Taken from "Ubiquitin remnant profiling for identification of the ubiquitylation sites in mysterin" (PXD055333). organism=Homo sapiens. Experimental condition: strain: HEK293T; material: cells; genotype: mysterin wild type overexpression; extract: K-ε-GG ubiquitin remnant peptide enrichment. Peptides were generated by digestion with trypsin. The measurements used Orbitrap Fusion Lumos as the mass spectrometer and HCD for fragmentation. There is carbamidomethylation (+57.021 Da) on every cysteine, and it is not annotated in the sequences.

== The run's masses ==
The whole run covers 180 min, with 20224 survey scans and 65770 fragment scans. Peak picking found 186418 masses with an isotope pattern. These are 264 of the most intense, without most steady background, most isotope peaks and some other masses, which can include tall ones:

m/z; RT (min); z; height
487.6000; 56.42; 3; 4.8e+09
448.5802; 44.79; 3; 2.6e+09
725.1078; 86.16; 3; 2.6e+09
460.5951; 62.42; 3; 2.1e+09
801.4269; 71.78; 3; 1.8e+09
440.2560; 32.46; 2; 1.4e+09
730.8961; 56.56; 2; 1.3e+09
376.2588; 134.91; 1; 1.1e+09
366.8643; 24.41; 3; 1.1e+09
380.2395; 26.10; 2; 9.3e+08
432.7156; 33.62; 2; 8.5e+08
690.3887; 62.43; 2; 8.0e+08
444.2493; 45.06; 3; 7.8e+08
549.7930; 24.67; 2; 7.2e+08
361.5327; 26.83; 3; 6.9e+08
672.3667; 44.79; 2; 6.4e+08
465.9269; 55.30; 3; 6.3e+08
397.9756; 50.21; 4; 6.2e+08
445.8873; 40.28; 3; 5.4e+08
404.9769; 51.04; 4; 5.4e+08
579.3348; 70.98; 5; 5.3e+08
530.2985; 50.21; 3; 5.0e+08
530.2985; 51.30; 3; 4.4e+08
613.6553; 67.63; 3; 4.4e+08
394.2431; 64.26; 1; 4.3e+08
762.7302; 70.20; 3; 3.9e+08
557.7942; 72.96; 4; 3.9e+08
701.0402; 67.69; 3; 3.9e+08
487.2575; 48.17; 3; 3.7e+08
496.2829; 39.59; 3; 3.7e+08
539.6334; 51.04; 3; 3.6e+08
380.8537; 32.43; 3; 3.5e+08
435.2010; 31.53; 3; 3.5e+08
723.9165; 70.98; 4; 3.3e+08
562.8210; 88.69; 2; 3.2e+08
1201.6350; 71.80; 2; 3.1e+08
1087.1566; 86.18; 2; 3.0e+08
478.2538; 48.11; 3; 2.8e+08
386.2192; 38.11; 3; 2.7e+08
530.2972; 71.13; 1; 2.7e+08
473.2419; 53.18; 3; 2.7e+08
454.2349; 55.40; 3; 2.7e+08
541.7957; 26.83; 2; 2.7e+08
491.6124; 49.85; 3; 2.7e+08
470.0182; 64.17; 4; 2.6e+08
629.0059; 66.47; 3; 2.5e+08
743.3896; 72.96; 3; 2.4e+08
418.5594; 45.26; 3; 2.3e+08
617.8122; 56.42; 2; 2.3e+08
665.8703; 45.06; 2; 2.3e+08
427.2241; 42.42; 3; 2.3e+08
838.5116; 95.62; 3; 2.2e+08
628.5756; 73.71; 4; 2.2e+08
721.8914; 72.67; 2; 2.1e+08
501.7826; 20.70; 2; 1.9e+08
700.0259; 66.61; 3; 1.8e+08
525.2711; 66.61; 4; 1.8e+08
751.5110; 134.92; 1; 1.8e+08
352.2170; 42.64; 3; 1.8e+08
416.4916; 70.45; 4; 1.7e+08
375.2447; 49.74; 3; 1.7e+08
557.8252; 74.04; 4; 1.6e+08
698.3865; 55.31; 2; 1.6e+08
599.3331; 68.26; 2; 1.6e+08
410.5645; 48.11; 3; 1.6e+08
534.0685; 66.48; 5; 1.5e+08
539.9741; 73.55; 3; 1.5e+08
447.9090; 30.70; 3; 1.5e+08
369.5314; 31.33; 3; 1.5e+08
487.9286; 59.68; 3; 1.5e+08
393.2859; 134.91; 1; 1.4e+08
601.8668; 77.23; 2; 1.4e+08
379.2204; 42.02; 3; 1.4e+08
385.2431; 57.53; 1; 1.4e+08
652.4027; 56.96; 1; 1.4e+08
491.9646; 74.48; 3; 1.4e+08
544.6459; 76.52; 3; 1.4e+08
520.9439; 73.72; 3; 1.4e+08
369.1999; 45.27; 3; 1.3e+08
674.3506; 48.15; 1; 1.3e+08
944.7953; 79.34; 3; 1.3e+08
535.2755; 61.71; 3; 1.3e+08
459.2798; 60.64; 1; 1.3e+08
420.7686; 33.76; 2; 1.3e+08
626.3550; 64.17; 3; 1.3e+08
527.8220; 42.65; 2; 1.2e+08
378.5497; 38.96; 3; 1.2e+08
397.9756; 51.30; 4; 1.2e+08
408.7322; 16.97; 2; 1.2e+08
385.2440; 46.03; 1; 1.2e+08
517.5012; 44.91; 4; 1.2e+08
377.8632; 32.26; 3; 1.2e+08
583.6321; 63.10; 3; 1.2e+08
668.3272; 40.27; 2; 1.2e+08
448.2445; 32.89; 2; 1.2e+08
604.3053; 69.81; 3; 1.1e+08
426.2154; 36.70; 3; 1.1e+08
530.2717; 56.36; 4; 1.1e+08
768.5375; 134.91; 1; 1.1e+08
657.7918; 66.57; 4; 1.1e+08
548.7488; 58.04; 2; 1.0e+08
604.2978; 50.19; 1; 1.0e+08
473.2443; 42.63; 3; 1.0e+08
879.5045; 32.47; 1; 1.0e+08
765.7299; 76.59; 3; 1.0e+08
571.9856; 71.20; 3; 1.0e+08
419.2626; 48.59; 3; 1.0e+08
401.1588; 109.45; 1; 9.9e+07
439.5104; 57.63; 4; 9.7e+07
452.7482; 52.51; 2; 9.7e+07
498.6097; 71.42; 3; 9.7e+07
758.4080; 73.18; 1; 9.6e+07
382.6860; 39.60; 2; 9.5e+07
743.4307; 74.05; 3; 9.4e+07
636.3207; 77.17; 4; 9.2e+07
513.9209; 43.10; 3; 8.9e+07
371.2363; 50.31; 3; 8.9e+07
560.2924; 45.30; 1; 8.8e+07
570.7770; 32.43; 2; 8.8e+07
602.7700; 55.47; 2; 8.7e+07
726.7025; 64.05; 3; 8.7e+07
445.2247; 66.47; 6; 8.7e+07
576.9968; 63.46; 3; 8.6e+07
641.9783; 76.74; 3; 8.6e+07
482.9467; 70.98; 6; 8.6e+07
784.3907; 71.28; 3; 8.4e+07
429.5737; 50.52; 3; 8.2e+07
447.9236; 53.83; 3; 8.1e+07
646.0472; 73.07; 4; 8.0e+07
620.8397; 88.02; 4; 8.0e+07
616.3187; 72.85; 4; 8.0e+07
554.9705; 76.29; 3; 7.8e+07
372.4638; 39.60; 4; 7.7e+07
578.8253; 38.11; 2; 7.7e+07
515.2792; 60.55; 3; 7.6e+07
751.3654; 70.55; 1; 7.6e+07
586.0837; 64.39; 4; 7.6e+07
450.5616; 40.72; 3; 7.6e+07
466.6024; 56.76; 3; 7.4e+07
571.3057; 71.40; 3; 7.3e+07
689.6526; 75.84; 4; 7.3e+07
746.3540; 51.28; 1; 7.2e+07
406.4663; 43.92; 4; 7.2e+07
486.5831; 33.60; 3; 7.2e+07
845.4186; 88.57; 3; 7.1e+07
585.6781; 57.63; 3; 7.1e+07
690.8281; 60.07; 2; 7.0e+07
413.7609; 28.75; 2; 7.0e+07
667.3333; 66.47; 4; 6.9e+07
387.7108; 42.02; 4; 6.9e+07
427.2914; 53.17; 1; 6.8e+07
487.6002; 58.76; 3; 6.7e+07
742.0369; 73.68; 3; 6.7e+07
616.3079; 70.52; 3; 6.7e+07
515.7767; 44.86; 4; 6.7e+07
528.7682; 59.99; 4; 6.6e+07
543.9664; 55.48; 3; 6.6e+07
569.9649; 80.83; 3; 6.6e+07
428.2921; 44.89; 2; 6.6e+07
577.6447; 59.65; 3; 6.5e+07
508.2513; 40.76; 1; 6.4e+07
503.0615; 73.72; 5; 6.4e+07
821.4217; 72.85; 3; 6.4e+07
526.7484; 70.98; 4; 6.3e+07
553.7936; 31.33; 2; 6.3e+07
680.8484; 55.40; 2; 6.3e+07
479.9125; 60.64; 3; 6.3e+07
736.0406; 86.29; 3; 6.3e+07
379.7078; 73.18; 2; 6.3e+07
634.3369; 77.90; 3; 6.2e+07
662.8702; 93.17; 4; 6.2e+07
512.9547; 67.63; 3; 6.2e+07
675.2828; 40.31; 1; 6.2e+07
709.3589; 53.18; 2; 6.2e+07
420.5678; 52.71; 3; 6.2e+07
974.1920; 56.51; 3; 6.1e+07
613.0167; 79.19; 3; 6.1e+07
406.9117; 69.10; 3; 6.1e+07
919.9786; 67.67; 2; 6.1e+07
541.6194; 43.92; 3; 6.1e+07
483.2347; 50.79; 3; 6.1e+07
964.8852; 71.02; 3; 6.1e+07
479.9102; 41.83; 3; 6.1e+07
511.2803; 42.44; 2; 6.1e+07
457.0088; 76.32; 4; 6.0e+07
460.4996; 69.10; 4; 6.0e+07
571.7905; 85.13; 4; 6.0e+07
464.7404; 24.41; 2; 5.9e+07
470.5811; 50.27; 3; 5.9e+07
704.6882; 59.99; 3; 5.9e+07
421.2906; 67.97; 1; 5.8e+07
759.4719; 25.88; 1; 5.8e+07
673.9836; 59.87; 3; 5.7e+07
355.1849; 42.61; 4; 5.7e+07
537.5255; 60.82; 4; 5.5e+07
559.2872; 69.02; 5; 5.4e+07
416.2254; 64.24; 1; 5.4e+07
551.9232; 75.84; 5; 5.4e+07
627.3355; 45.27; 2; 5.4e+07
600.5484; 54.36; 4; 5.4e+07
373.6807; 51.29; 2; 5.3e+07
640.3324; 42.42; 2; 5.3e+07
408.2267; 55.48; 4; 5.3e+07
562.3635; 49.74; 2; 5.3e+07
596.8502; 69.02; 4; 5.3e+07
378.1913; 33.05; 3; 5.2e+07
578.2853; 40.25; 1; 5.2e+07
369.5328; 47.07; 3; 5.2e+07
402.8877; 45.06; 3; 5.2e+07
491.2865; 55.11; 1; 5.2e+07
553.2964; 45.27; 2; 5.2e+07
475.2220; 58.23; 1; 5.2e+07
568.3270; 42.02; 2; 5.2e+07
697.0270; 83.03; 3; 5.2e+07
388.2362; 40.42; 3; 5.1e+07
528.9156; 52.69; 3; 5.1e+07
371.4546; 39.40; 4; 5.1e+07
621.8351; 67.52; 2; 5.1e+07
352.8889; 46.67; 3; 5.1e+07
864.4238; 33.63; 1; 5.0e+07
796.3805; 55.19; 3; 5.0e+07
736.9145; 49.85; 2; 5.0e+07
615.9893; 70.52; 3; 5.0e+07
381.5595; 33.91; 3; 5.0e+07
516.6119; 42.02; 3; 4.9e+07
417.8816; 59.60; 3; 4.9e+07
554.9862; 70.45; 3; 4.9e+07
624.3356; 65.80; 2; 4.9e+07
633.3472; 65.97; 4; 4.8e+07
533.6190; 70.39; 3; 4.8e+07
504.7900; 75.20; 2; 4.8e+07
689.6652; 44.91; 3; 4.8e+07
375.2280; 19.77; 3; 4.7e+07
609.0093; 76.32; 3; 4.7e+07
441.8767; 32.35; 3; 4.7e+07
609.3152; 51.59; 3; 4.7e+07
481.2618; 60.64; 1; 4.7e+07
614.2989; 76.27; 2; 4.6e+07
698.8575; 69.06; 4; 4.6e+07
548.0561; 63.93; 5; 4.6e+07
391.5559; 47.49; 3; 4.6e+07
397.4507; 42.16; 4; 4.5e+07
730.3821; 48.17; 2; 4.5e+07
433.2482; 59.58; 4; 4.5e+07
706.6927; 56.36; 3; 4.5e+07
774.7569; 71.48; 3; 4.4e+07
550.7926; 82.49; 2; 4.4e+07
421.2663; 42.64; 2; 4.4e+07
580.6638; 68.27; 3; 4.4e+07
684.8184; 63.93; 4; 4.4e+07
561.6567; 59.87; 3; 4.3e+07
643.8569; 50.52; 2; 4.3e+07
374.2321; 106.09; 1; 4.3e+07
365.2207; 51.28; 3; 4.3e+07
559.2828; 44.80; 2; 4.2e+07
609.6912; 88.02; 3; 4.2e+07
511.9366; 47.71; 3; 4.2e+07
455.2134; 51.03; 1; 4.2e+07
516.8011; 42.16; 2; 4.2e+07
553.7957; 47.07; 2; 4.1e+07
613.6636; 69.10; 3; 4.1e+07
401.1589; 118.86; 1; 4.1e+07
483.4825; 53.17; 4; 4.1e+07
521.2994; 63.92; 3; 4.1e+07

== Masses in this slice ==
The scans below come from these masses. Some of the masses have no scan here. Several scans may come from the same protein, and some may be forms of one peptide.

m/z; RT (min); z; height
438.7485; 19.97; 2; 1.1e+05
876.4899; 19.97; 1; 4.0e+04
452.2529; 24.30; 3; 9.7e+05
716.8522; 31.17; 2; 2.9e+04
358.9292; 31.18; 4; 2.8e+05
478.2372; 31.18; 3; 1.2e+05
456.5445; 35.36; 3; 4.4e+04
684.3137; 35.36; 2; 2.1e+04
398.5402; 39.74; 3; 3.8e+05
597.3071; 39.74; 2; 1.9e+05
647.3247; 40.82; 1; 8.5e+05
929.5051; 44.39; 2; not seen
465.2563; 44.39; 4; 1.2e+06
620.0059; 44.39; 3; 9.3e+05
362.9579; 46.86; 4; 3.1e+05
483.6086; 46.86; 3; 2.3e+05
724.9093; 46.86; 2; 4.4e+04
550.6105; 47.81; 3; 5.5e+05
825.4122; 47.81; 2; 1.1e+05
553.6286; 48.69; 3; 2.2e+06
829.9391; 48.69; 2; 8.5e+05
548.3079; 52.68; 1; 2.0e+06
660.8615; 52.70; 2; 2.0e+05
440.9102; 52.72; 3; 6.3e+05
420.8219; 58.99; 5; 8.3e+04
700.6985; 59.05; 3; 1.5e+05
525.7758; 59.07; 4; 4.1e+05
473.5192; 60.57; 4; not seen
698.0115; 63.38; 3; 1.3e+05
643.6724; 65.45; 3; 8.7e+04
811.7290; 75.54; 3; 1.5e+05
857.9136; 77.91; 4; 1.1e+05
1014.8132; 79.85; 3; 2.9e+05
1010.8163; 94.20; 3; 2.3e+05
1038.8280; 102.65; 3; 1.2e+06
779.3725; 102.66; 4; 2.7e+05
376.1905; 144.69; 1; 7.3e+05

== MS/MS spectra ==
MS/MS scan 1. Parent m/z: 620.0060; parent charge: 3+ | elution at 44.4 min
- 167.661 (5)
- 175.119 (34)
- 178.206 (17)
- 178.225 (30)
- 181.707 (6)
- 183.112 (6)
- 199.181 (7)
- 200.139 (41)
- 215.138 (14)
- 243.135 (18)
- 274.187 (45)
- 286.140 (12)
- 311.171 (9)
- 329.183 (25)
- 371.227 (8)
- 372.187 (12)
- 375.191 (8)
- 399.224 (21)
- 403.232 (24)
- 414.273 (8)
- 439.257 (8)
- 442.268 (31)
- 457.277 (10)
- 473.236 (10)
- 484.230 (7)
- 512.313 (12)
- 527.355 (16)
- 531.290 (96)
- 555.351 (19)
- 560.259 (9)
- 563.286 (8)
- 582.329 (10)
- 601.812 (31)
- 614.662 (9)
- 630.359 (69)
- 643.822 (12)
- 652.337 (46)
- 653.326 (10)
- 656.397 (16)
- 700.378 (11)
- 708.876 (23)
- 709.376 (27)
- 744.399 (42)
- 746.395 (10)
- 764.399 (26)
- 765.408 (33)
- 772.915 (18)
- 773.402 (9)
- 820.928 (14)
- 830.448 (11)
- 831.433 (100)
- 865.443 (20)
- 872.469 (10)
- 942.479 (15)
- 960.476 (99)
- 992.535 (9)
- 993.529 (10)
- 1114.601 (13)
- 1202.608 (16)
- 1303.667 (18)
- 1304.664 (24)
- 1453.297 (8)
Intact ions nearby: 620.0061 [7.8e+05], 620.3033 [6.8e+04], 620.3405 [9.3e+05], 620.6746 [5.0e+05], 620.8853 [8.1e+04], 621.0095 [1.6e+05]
Candidate: AKEILTK(gg)ESNVQEVR
Confidence: 0.99
Peak identities: 175.119 y1, 183.112 b2-NH3, 200.139 b2, 215.138 internal-LT, 243.135 internal-EI, 274.187 y2, 311.171 b3-H2O, 329.183 b3, 371.227 internal-KEI, 372.187 internal-K(gg)E, 403.232 y3, 414.273 a4, 442.268 b4, 457.277 internal-LTK(gg), 473.236 internal-TK(gg)E, 527.355 a5, 531.290 y4, 555.351 b5, 601.812 y9++, 630.359 y5, 643.822 y10-NH3++, 652.337 y10++, 656.397 b6, 708.876 y11++, 709.376 y11++ 13C, 744.399 y6, 765.408 y12++, 820.928 y13-H2O++, 831.433 y7, 942.479 y8-H2O, 960.476 y8, 1114.601 b9, 1202.608 y9, 1303.667 y10, 1304.664 y10 13C

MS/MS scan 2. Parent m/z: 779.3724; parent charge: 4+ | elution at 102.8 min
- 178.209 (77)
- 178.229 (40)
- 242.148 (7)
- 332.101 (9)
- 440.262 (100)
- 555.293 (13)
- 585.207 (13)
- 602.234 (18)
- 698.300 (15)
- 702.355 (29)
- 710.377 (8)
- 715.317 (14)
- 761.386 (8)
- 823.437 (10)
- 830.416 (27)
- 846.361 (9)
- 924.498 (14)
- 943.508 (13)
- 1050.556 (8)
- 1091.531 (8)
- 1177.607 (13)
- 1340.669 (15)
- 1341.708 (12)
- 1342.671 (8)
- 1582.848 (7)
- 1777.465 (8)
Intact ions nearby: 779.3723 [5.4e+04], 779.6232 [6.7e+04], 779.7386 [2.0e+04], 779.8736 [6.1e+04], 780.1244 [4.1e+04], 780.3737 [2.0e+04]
Candidate: CGNQAAIMELDDTLK(gg)YSFLQFDPAPR
Confidence: 0.90
Peak identities: 242.148 internal-LQ, 332.101 b3, 440.262 y4, 555.293 y5, 585.207 b6-NH3, 602.234 b6, 698.300 b7-NH3, 702.355 y6, 715.317 b7, 830.416 y7, 846.361 b8, 943.508 y8, 1177.607 y10, 1340.669 y11

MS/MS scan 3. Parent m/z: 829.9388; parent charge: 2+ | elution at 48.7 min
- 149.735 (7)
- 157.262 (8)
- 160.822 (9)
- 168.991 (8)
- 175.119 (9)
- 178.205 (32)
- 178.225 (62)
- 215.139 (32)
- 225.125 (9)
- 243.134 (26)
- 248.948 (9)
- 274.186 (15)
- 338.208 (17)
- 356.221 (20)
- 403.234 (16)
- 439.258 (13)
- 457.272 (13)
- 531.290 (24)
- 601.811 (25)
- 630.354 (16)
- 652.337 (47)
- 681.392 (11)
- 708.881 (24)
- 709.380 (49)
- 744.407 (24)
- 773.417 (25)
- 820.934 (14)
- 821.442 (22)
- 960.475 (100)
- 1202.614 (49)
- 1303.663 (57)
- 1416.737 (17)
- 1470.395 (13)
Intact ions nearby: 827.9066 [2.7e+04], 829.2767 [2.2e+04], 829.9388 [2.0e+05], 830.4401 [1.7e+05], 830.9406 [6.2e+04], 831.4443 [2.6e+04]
Against scan 1, the neutral mass is about 199.13 Da lighter. The peaks in common include that scan's y5, y6, y8, y9, y9++, y10, y10++ and y11++. Moved by the same mass: that scan's b4 to 243.134 (b2 here), b5 to 356.221 (b3 here), b6 to 457.272 (b4 here).
Candidate: EILTK(gg)ESNVQEVR
Confidence: 0.99
Peak identities: 175.119 y1, 215.139 a2, 225.125 b2-H2O, 243.134 b2, 274.186 y2, 338.208 b3-H2O, 356.221 b3, 403.234 y3, 439.258 b4-H2O, 457.272 b4, 531.290 y4, 601.811 y9++, 630.354 y5, 652.337 y10++, 681.392 b5-H2O, 708.881 y11++, 744.407 y6, 820.934 parent-H2O++, 821.442 parent-H2O++ 13C, 960.475 y8, 1202.614 y9, 1303.663 y10, 1416.737 y11

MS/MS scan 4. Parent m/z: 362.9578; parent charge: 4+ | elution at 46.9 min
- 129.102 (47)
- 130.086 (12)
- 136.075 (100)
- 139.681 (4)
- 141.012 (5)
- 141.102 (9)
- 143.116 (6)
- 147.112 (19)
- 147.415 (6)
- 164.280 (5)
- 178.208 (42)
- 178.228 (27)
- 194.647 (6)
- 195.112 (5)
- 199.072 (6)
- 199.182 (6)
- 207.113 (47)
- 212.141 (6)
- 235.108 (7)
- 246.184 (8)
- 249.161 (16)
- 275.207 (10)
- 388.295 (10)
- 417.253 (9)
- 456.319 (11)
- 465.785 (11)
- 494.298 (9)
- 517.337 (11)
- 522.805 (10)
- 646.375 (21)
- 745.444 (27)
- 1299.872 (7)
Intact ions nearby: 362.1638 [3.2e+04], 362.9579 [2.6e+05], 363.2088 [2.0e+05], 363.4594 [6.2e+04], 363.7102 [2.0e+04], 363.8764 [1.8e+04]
Candidate: AYINK(gg)VEELKK
Confidence: 0.99
Peak identities: 129.102 y1-H2O, 130.086 y1-NH3, 136.075 immonium Y, 147.112 y1, 194.647 y3++, 207.113 a2, 235.108 b2, 275.207 y2, 388.295 y3, 494.298 y7++, 517.337 y4, 646.375 y5, 745.444 y6

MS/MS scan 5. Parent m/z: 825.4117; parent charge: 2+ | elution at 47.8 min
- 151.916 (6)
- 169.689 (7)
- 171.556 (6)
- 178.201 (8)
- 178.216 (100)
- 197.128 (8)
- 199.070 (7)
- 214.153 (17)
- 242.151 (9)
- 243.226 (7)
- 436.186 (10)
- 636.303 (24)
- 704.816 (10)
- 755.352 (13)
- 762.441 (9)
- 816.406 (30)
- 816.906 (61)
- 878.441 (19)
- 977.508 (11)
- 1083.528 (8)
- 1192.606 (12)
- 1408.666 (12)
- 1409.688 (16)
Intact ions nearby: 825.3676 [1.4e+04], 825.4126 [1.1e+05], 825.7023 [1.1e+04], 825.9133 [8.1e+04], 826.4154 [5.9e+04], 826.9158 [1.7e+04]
Candidate: QLSESQVK(gg)SLCEK
Confidence: 0.99
Peak identities: 214.153 a2, 242.151 b2, 436.186 y3, 636.303 y5, 755.352 b7-NH3, 816.406 parent-H2O++, 816.906 parent-NH3++, 878.441 y6, 977.508 y7, 1192.606 y9, 1408.666 y11

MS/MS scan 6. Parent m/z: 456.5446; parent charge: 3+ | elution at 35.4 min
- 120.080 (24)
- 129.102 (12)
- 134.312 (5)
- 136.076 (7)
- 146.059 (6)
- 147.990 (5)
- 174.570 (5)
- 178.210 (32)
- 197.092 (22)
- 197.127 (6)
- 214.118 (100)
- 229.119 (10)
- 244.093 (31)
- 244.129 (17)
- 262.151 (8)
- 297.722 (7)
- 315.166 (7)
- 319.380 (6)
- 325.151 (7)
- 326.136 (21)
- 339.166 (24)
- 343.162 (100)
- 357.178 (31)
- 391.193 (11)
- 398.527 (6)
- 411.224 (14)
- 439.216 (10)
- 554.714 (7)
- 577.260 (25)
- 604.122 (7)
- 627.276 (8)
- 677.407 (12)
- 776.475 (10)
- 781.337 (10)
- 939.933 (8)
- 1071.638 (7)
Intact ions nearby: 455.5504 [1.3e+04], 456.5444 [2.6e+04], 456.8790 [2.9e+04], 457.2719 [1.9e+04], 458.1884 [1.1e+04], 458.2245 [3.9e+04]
Candidate: K(gg)DTQGFGEESR
Confidence: 0.90
Peak identities: 120.080 immonium F, 262.151 y2, 391.193 y3, 577.260 y5, 627.276 b5-NH3, 781.337 y7

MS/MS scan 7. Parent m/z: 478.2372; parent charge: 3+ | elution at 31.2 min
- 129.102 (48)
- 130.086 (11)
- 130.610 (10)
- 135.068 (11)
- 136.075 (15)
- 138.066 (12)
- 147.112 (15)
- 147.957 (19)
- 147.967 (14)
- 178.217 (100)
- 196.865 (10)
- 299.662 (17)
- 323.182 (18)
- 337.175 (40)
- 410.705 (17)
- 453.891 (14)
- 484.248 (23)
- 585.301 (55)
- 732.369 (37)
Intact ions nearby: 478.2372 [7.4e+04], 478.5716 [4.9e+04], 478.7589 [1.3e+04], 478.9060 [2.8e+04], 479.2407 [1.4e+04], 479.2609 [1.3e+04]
Candidate: HK(gg)GTYFTHEAK
Confidence: 0.90
Peak identities: 129.102 y1-H2O, 130.086 y1-NH3, 136.075 immonium Y, 147.112 y1, 484.248 y4, 585.301 y5, 732.369 y6

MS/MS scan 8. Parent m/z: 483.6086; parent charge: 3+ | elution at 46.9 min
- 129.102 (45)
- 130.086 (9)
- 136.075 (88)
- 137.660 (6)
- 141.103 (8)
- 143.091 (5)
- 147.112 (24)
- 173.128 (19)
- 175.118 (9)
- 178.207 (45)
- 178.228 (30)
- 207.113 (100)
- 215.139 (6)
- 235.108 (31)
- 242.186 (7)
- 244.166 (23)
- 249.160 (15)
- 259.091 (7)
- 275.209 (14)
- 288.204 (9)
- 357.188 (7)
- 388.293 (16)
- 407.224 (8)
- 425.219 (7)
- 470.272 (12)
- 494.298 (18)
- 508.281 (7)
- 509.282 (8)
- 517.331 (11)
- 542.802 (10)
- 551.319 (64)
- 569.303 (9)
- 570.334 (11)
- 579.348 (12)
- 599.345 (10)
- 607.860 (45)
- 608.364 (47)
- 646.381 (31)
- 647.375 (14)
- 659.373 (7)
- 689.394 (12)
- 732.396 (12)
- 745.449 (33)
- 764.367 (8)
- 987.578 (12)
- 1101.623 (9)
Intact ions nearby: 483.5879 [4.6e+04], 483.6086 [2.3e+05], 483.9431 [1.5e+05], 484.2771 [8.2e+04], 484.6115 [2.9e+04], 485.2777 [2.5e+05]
Same neutral mass as scan 4, at another charge and at about the same time. Recurring here: scan 4's b2, y1, y2, y3, y4, y5, y6 and y7++.
Candidate: AYINK(gg)VEELKK
Confidence: 0.99
Peak identities: 129.102 y1-H2O, 130.086 y1-NH3, 136.075 immonium Y, 147.112 y1, 207.113 a2, 235.108 b2, 242.186 internal-LK, 259.091 internal-EE, 275.209 y2, 357.188 internal-NK(gg), 388.293 y3, 470.272 internal-INK(gg), 494.298 y7++, 517.331 y4, 542.802 y8-NH3++, 551.319 y8++, 599.345 y9-NH3++, 607.860 y9++, 608.364 y9++ 13C, 646.381 y5, 689.394 y10++, 745.449 y6, 987.578 y7, 1101.623 y8

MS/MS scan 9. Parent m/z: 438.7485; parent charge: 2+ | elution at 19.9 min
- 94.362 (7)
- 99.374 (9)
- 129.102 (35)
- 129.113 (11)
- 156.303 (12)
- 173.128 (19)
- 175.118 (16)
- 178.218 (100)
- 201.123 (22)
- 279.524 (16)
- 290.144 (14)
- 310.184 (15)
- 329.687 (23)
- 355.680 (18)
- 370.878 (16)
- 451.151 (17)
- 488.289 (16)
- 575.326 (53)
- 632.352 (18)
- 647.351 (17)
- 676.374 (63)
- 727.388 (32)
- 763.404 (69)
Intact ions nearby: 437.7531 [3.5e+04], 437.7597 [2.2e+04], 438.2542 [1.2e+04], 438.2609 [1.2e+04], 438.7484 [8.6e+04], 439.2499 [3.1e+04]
Candidate: LSTSAK(gg)R
Confidence: 0.99
Peak identities: 129.113 immonium R, 173.128 a2, 175.118 y1, 201.123 b2, 329.687 y5-H2O++, 488.289 y3, 575.326 y4, 676.374 y5, 763.404 y6

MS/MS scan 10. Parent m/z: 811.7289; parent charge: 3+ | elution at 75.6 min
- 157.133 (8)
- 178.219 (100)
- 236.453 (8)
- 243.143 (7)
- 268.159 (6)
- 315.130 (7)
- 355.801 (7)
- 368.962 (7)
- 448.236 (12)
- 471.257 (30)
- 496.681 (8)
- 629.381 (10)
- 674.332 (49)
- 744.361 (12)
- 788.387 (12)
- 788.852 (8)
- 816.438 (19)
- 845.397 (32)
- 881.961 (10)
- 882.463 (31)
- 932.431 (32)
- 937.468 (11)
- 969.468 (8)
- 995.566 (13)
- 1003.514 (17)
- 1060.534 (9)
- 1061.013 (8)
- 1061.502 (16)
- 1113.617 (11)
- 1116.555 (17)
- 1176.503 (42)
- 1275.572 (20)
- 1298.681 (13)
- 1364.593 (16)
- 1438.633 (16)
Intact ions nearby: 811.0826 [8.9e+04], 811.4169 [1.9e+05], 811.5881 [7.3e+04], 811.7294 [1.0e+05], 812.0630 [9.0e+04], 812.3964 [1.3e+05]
Candidate: DLK(gg)PSNILYVDESGNPECLR
Confidence: 0.99
Peak identities: 448.236 y3, 471.257 b3, 674.332 y5, 845.397 y7, 882.463 b7, 932.431 y8, 995.566 b8, 1176.503 y10, 1275.572 y11, 1438.633 y12

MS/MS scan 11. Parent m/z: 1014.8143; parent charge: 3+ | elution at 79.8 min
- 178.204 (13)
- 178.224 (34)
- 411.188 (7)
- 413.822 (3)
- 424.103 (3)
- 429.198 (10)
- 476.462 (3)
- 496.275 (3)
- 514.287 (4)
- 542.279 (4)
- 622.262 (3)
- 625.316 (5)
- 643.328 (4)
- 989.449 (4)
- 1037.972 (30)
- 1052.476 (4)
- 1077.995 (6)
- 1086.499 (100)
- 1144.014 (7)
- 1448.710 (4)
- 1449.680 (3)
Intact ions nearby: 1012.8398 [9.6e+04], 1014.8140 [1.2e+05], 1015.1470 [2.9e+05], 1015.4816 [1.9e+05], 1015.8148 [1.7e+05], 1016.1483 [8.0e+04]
Candidate: ELADITLDPPPNCSAGPK(gg)GDNIYEWR
Confidence: 0.90
Peak identities: 411.188 b4-H2O, 429.198 b4, 514.287 a5, 542.279 b5, 625.316 b6-H2O, 643.328 b6, 989.449 y16++, 1037.972 y17++, 1052.476 y8, 1077.995 y18-NH3++, 1086.499 y18++, 1144.014 y19++

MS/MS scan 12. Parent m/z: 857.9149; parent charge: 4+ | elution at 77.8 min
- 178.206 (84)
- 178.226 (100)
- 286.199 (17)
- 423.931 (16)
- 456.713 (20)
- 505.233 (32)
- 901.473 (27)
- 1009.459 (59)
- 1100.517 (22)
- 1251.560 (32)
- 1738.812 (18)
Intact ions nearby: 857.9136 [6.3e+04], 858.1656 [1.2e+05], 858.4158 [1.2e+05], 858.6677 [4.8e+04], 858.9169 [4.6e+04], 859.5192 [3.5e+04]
Candidate: GTAERTLATLSENNMEAKFLGNAPCGHYTFK
Confidence: 0.60
Peak identities: 505.233 y8++, 901.473 b9, 1009.459 y8, 1251.560 y11

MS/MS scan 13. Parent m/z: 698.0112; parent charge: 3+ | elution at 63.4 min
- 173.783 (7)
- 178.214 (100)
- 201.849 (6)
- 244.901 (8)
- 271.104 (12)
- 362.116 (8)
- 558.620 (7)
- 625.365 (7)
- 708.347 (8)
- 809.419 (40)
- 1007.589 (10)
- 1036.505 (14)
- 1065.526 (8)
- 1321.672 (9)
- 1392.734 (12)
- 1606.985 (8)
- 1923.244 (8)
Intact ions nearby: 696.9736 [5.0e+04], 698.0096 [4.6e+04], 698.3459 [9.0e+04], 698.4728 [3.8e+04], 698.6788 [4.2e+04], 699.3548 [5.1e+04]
Candidate: SNCIPQATALSK(gg)LCAESK
Confidence: 0.70
Close rivals: SNCIPQATALSKLCAESK(gg) (0.20)
The fragments leave the site open.
Peak identities for the leading candidate: 362.116 b3, 809.419 y14++, 1036.505 y8, 1321.672 y11, 1392.734 y12

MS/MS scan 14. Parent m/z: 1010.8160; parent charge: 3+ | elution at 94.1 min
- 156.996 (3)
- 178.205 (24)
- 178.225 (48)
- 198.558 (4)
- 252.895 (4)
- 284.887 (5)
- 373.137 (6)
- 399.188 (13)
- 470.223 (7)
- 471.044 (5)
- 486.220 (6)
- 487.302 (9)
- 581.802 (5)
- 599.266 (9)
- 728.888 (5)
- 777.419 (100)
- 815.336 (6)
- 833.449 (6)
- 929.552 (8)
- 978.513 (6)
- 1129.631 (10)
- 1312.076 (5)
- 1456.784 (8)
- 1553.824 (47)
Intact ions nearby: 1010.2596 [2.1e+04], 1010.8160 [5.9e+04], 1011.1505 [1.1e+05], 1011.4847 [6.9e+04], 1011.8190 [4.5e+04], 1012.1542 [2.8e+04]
Candidate: no reliable match

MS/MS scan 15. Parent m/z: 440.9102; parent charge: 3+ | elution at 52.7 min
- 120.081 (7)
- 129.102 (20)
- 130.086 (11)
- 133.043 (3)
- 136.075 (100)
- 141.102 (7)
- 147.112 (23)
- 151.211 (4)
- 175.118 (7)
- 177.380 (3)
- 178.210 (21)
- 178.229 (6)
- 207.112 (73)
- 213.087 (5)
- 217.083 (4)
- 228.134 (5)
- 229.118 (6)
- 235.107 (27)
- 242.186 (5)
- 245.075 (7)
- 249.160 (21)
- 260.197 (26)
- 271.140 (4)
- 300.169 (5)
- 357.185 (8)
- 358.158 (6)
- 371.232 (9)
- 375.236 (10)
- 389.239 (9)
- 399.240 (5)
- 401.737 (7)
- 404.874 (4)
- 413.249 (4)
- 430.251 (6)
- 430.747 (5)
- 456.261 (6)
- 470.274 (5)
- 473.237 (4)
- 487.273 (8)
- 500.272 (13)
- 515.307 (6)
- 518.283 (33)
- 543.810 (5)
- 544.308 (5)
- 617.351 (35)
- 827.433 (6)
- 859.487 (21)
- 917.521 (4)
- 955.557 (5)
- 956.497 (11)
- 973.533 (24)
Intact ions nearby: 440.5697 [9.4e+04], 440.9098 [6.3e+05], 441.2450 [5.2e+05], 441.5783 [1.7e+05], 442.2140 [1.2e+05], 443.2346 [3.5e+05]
Compared with scan 4, the neutral mass is about 128.09 Da lighter. Recurring here: scan 4's b2 and y1. Moved by the same mass, divided by the ion's charge: that scan's y3 to 260.197 (y2 here), y4 to 389.239 (y3 here), y5 to 518.283 (y4 here), y6 to 617.351 (y5 here), y7++ to 430.251 (y6++ here).
Candidate: AYINK(gg)VEELK
Confidence: 0.99
Peak identities: 129.102 y1-H2O, 130.086 y1-NH3, 136.075 immonium Y, 147.112 y1, 207.112 a2, 228.134 internal-IN, 229.118 internal-VE, 235.107 b2, 242.186 y2-H2O, 260.197 y2, 300.169 y5-H2O++, 357.185 internal-NK(gg), 358.158 internal-VEE, 371.232 y3-H2O, 389.239 y3, 430.251 y6++, 470.274 internal-INK(gg), 487.273 y7++, 500.272 y4-H2O, 518.283 y4, 543.810 y8++, 544.308 y8++ 13C, 617.351 y5, 859.487 y6, 956.497 y7-NH3, 973.533 y7

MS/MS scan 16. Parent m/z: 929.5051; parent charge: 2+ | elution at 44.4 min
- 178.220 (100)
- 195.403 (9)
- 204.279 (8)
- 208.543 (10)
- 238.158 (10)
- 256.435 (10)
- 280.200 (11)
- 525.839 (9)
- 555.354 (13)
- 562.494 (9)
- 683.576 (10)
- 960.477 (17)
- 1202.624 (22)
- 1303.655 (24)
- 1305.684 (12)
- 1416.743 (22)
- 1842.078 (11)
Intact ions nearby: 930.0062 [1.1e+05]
The same neutral mass as scan 1, in a different charge state and at about the same time. Recurring here: that scan's b5, y8, y9 and y10.
Candidate: AKEILTK(gg)ESNVQEVR
Confidence: 0.90
Peak identities: 555.354 b5, 960.477 y8, 1202.624 y9, 1303.655 y10, 1416.743 y11

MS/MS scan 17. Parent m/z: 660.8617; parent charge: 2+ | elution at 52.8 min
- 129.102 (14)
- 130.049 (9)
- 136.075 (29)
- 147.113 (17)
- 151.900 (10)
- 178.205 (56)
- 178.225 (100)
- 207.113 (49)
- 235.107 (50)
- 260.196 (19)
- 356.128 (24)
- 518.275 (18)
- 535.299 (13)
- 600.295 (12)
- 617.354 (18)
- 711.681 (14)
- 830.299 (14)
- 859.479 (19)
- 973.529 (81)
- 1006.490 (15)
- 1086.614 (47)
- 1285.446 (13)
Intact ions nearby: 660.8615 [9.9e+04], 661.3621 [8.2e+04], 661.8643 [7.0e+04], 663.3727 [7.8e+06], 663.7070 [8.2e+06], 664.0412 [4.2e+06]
The same neutral mass as scan 15, in a different charge state and at about the same time. The peaks in common include scan 15's b2, y1, y2, y4, y5, y6 and y7.
Candidate: AYINK(gg)VEELK
Confidence: 0.99
Peak identities: 129.102 y1-H2O, 136.075 immonium Y, 147.113 y1, 207.113 a2, 235.107 b2, 260.196 y2, 518.275 y4, 535.299 y8-NH3++, 600.295 internal-K(gg)VEE, 617.354 y5, 859.479 y6, 973.529 y7, 1086.614 y8

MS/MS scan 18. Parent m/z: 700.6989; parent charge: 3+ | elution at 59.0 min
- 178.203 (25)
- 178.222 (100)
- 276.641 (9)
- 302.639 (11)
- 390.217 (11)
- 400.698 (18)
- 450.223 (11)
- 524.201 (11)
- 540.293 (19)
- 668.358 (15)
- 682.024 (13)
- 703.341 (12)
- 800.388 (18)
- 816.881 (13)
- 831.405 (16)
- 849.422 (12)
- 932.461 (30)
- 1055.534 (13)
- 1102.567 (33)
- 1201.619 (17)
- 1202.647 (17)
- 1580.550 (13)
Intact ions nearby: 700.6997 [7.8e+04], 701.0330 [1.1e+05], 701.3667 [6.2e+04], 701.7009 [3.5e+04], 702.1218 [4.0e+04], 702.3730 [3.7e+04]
Candidate: K(gg)FICHVVGITYQHIDR
Confidence: 0.99
Peak identities: 390.217 b2, 400.698 b5++, 450.223 b6++, 540.293 y4, 668.358 y5, 800.388 b5, 831.405 y6, 849.422 b13++, 932.461 y7, 1055.534 b8, 1102.567 y9, 1201.619 y10

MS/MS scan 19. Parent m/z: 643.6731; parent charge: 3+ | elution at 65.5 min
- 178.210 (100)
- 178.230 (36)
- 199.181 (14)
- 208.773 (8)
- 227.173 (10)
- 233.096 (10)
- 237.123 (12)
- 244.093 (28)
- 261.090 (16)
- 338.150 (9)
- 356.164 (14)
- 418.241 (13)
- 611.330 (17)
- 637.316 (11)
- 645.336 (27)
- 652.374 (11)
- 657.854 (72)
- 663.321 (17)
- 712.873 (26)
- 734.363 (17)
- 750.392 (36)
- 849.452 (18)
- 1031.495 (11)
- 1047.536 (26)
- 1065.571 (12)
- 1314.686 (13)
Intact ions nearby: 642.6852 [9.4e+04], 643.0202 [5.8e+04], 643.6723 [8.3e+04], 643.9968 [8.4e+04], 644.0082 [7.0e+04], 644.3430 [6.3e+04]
Candidate: EMIIQPGIAK(gg)ANMGVSR
Confidence: 0.90
Peak identities: 233.096 a2, 261.090 b2, 356.164 b3-H2O, 418.241 y4, 652.374 internal-PGIAK(gg)A, 657.854 y12++, 663.321 y6, 712.873 y13-H2O++, 734.363 y7, 1047.536 y9, 1314.686 y12

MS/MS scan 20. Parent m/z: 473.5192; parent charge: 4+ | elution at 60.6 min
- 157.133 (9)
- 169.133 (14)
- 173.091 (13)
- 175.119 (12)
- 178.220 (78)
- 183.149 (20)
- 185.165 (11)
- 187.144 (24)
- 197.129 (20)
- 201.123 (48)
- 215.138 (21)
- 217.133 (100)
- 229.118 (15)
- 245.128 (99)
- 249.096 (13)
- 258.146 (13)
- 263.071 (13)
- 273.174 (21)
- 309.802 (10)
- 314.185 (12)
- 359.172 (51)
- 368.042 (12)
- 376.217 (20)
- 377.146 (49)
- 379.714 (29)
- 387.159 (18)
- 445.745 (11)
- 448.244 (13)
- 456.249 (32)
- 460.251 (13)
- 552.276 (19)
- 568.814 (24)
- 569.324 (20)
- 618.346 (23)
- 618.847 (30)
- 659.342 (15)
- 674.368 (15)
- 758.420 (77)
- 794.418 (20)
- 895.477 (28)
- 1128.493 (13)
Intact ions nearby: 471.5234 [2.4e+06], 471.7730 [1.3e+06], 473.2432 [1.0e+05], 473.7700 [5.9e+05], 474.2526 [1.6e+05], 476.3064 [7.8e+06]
Candidate: LTAK(gg)QVLQHPWVTQK
Confidence: 0.90
Peak identities: 187.144 a2, 197.129 b2-H2O, 215.138 b2, 258.146 y2-NH3, 376.217 y3, 379.714 y6++, 448.244 y7++, 568.814 y9++, 618.346 y10++, 618.847 y10++ 13C, 758.420 y6, 895.477 y7

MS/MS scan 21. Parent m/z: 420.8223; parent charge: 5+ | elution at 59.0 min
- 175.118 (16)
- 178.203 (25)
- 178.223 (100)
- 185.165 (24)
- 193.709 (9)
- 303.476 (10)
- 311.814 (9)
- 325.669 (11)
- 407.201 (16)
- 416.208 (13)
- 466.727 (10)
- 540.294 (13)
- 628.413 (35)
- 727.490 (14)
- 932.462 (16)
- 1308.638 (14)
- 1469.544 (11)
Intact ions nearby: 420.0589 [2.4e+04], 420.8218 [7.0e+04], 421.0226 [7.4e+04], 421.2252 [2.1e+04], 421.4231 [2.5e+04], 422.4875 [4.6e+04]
Candidate: K(gg)FICHVVGITYQHIDR
Confidence: 0.90
Peak identities: 175.118 y1, 325.669 y5-H2O++, 407.201 y6-H2O++, 416.208 y6++, 466.727 y7++, 540.294 y4, 932.462 y7

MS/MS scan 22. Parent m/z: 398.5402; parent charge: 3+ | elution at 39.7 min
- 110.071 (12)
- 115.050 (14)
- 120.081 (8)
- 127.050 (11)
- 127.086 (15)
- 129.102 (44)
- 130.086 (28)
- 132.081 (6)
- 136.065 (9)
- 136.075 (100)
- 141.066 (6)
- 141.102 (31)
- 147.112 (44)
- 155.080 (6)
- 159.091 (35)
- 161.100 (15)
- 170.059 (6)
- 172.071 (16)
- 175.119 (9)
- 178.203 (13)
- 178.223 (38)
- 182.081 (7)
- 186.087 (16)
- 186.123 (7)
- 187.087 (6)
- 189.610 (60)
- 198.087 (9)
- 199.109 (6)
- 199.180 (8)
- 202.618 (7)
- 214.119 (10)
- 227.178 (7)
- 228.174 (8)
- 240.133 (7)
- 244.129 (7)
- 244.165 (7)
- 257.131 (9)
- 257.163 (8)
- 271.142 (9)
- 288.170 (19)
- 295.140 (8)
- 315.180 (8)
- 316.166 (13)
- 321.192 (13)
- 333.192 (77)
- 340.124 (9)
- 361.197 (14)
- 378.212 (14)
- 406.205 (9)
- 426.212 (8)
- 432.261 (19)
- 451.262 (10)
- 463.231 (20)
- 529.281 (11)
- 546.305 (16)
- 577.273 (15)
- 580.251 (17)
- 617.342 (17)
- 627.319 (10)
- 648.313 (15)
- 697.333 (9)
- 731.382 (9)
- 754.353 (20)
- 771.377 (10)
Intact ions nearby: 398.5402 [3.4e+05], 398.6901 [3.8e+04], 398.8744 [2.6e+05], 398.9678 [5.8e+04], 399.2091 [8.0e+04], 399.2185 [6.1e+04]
Candidate: K(gg)YGNANVWK
Confidence: 0.99
Peak identities: 129.102 y1-H2O, 130.086 y1-NH3, 136.075 immonium Y, 147.112 y1, 159.091 immonium W, 172.071 internal-GN, 186.087 internal-NA, 186.123 internal-NV-CO, 214.119 internal-NV, 315.180 y2-H2O, 316.166 y2-NH3, 333.192 y2, 378.212 a2, 406.205 b2, 432.261 y3, 463.231 b3, 529.281 y4-NH3, 546.305 y4, 577.273 b4, 617.342 y5, 648.313 b5, 731.382 y6, 771.377 y7-NH3

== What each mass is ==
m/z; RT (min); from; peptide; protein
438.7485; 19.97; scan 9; LSTSAK(gg)R; UBE2E1 (or a close relative)
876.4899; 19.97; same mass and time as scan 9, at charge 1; LSTSAK(gg)R; UBE2E1 (or a close relative)
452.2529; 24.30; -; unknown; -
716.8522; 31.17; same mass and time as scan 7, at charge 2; HK(gg)GTYFTHEAK; CADM1
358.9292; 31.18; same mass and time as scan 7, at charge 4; HK(gg)GTYFTHEAK; CADM1
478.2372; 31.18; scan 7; HK(gg)GTYFTHEAK; CADM1
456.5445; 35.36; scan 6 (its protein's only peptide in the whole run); K(gg)DTQGFGEESR; SMIM7 (rests on one peptide)
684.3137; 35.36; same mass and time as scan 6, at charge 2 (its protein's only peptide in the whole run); K(gg)DTQGFGEESR; SMIM7 (rests on one peptide)
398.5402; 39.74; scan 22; K(gg)YGNANVWK; PPP2CA (or a close relative)
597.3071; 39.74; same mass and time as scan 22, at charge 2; K(gg)YGNANVWK; PPP2CA (or a close relative)
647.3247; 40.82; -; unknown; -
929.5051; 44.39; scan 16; AKEILTK(gg)ESNVQEVR; PPP2CA (or a close relative)
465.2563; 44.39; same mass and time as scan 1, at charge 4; AKEILTK(gg)ESNVQEVR; PPP2CA (or a close relative)
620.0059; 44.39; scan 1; AKEILTK(gg)ESNVQEVR; PPP2CA (or a close relative)
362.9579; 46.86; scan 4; AYINK(gg)VEELKK; DBI
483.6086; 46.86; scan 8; AYINK(gg)VEELKK; DBI
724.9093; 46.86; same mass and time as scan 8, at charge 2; AYINK(gg)VEELKK; DBI
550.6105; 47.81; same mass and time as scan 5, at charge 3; QLSESQVK(gg)SLCEK; PPP2CA
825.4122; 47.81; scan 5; QLSESQVK(gg)SLCEK; PPP2CA
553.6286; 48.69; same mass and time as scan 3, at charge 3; EILTK(gg)ESNVQEVR; PPP2CA (or a close relative)
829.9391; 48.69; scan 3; EILTK(gg)ESNVQEVR; PPP2CA (or a close relative)
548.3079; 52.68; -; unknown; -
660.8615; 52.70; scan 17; AYINK(gg)VEELK; DBI
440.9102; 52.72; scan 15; AYINK(gg)VEELK; DBI
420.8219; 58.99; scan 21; K(gg)FICHVVGITYQHIDR; EIF3K
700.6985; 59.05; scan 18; K(gg)FICHVVGITYQHIDR; EIF3K
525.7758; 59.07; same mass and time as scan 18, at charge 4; K(gg)FICHVVGITYQHIDR; EIF3K
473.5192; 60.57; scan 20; LTAK(gg)QVLQHPWVTQK; RPS6KA1
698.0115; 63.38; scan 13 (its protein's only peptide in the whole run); SNCIPQATALSK(gg)LCAESK (site uncertain); RLF (rests on one peptide)
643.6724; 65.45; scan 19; EMIIQPGIAK(gg)ANMGVSR; TBC1D13
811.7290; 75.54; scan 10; DLK(gg)PSNILYVDESGNPECLR; RPS6KA1
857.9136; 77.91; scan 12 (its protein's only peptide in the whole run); GTAERTLATLSENNMEAKFLGNAPCGHYTFK (uncertain); MRPL46, if the peptide is right (rests on one peptide)
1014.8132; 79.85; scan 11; ELADITLDPPPNCSAGPK(gg)GDNIYEWR; UBE2E1
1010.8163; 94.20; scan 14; unknown; -
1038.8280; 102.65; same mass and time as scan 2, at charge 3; CGNQAAIMELDDTLK(gg)YSFLQFDPAPR; PPP2CA (or a close relative)
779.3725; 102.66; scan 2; CGNQAAIMELDDTLK(gg)YSFLQFDPAPR; PPP2CA (or a close relative)
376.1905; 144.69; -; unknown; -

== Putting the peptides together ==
- Scans 1, 2, 3, 5, 16 and 22: 5 peptides of Serine/threonine-protein phosphatase 2A catalytic subunit alpha isoform (PPP2CA, P67775). These scans cover residues 22-49, 136-144 and 269-294 of its 309 residues. 4 of the peptides could also come from a close relative.
- Scans 4, 8, 15 and 17: 2 peptides of Acyl-CoA-binding protein (DBI, P07108). These scans cover residues 73-83 of its 87 residues.
- Scans 9 and 11: 2 peptides of Ubiquitin-conjugating enzyme E2 E1 (UBE2E1, P51965). These scans cover residues 45-51 and 55-80 of its 193 residues. 1 of the peptides could also come from a close relative.
- Scans 10 and 20: 2 peptides of Ribosomal protein S6 kinase alpha-1 (RPS6KA1, Q15418). These scans cover residues 535-554 and 664-678 of its 735 residues.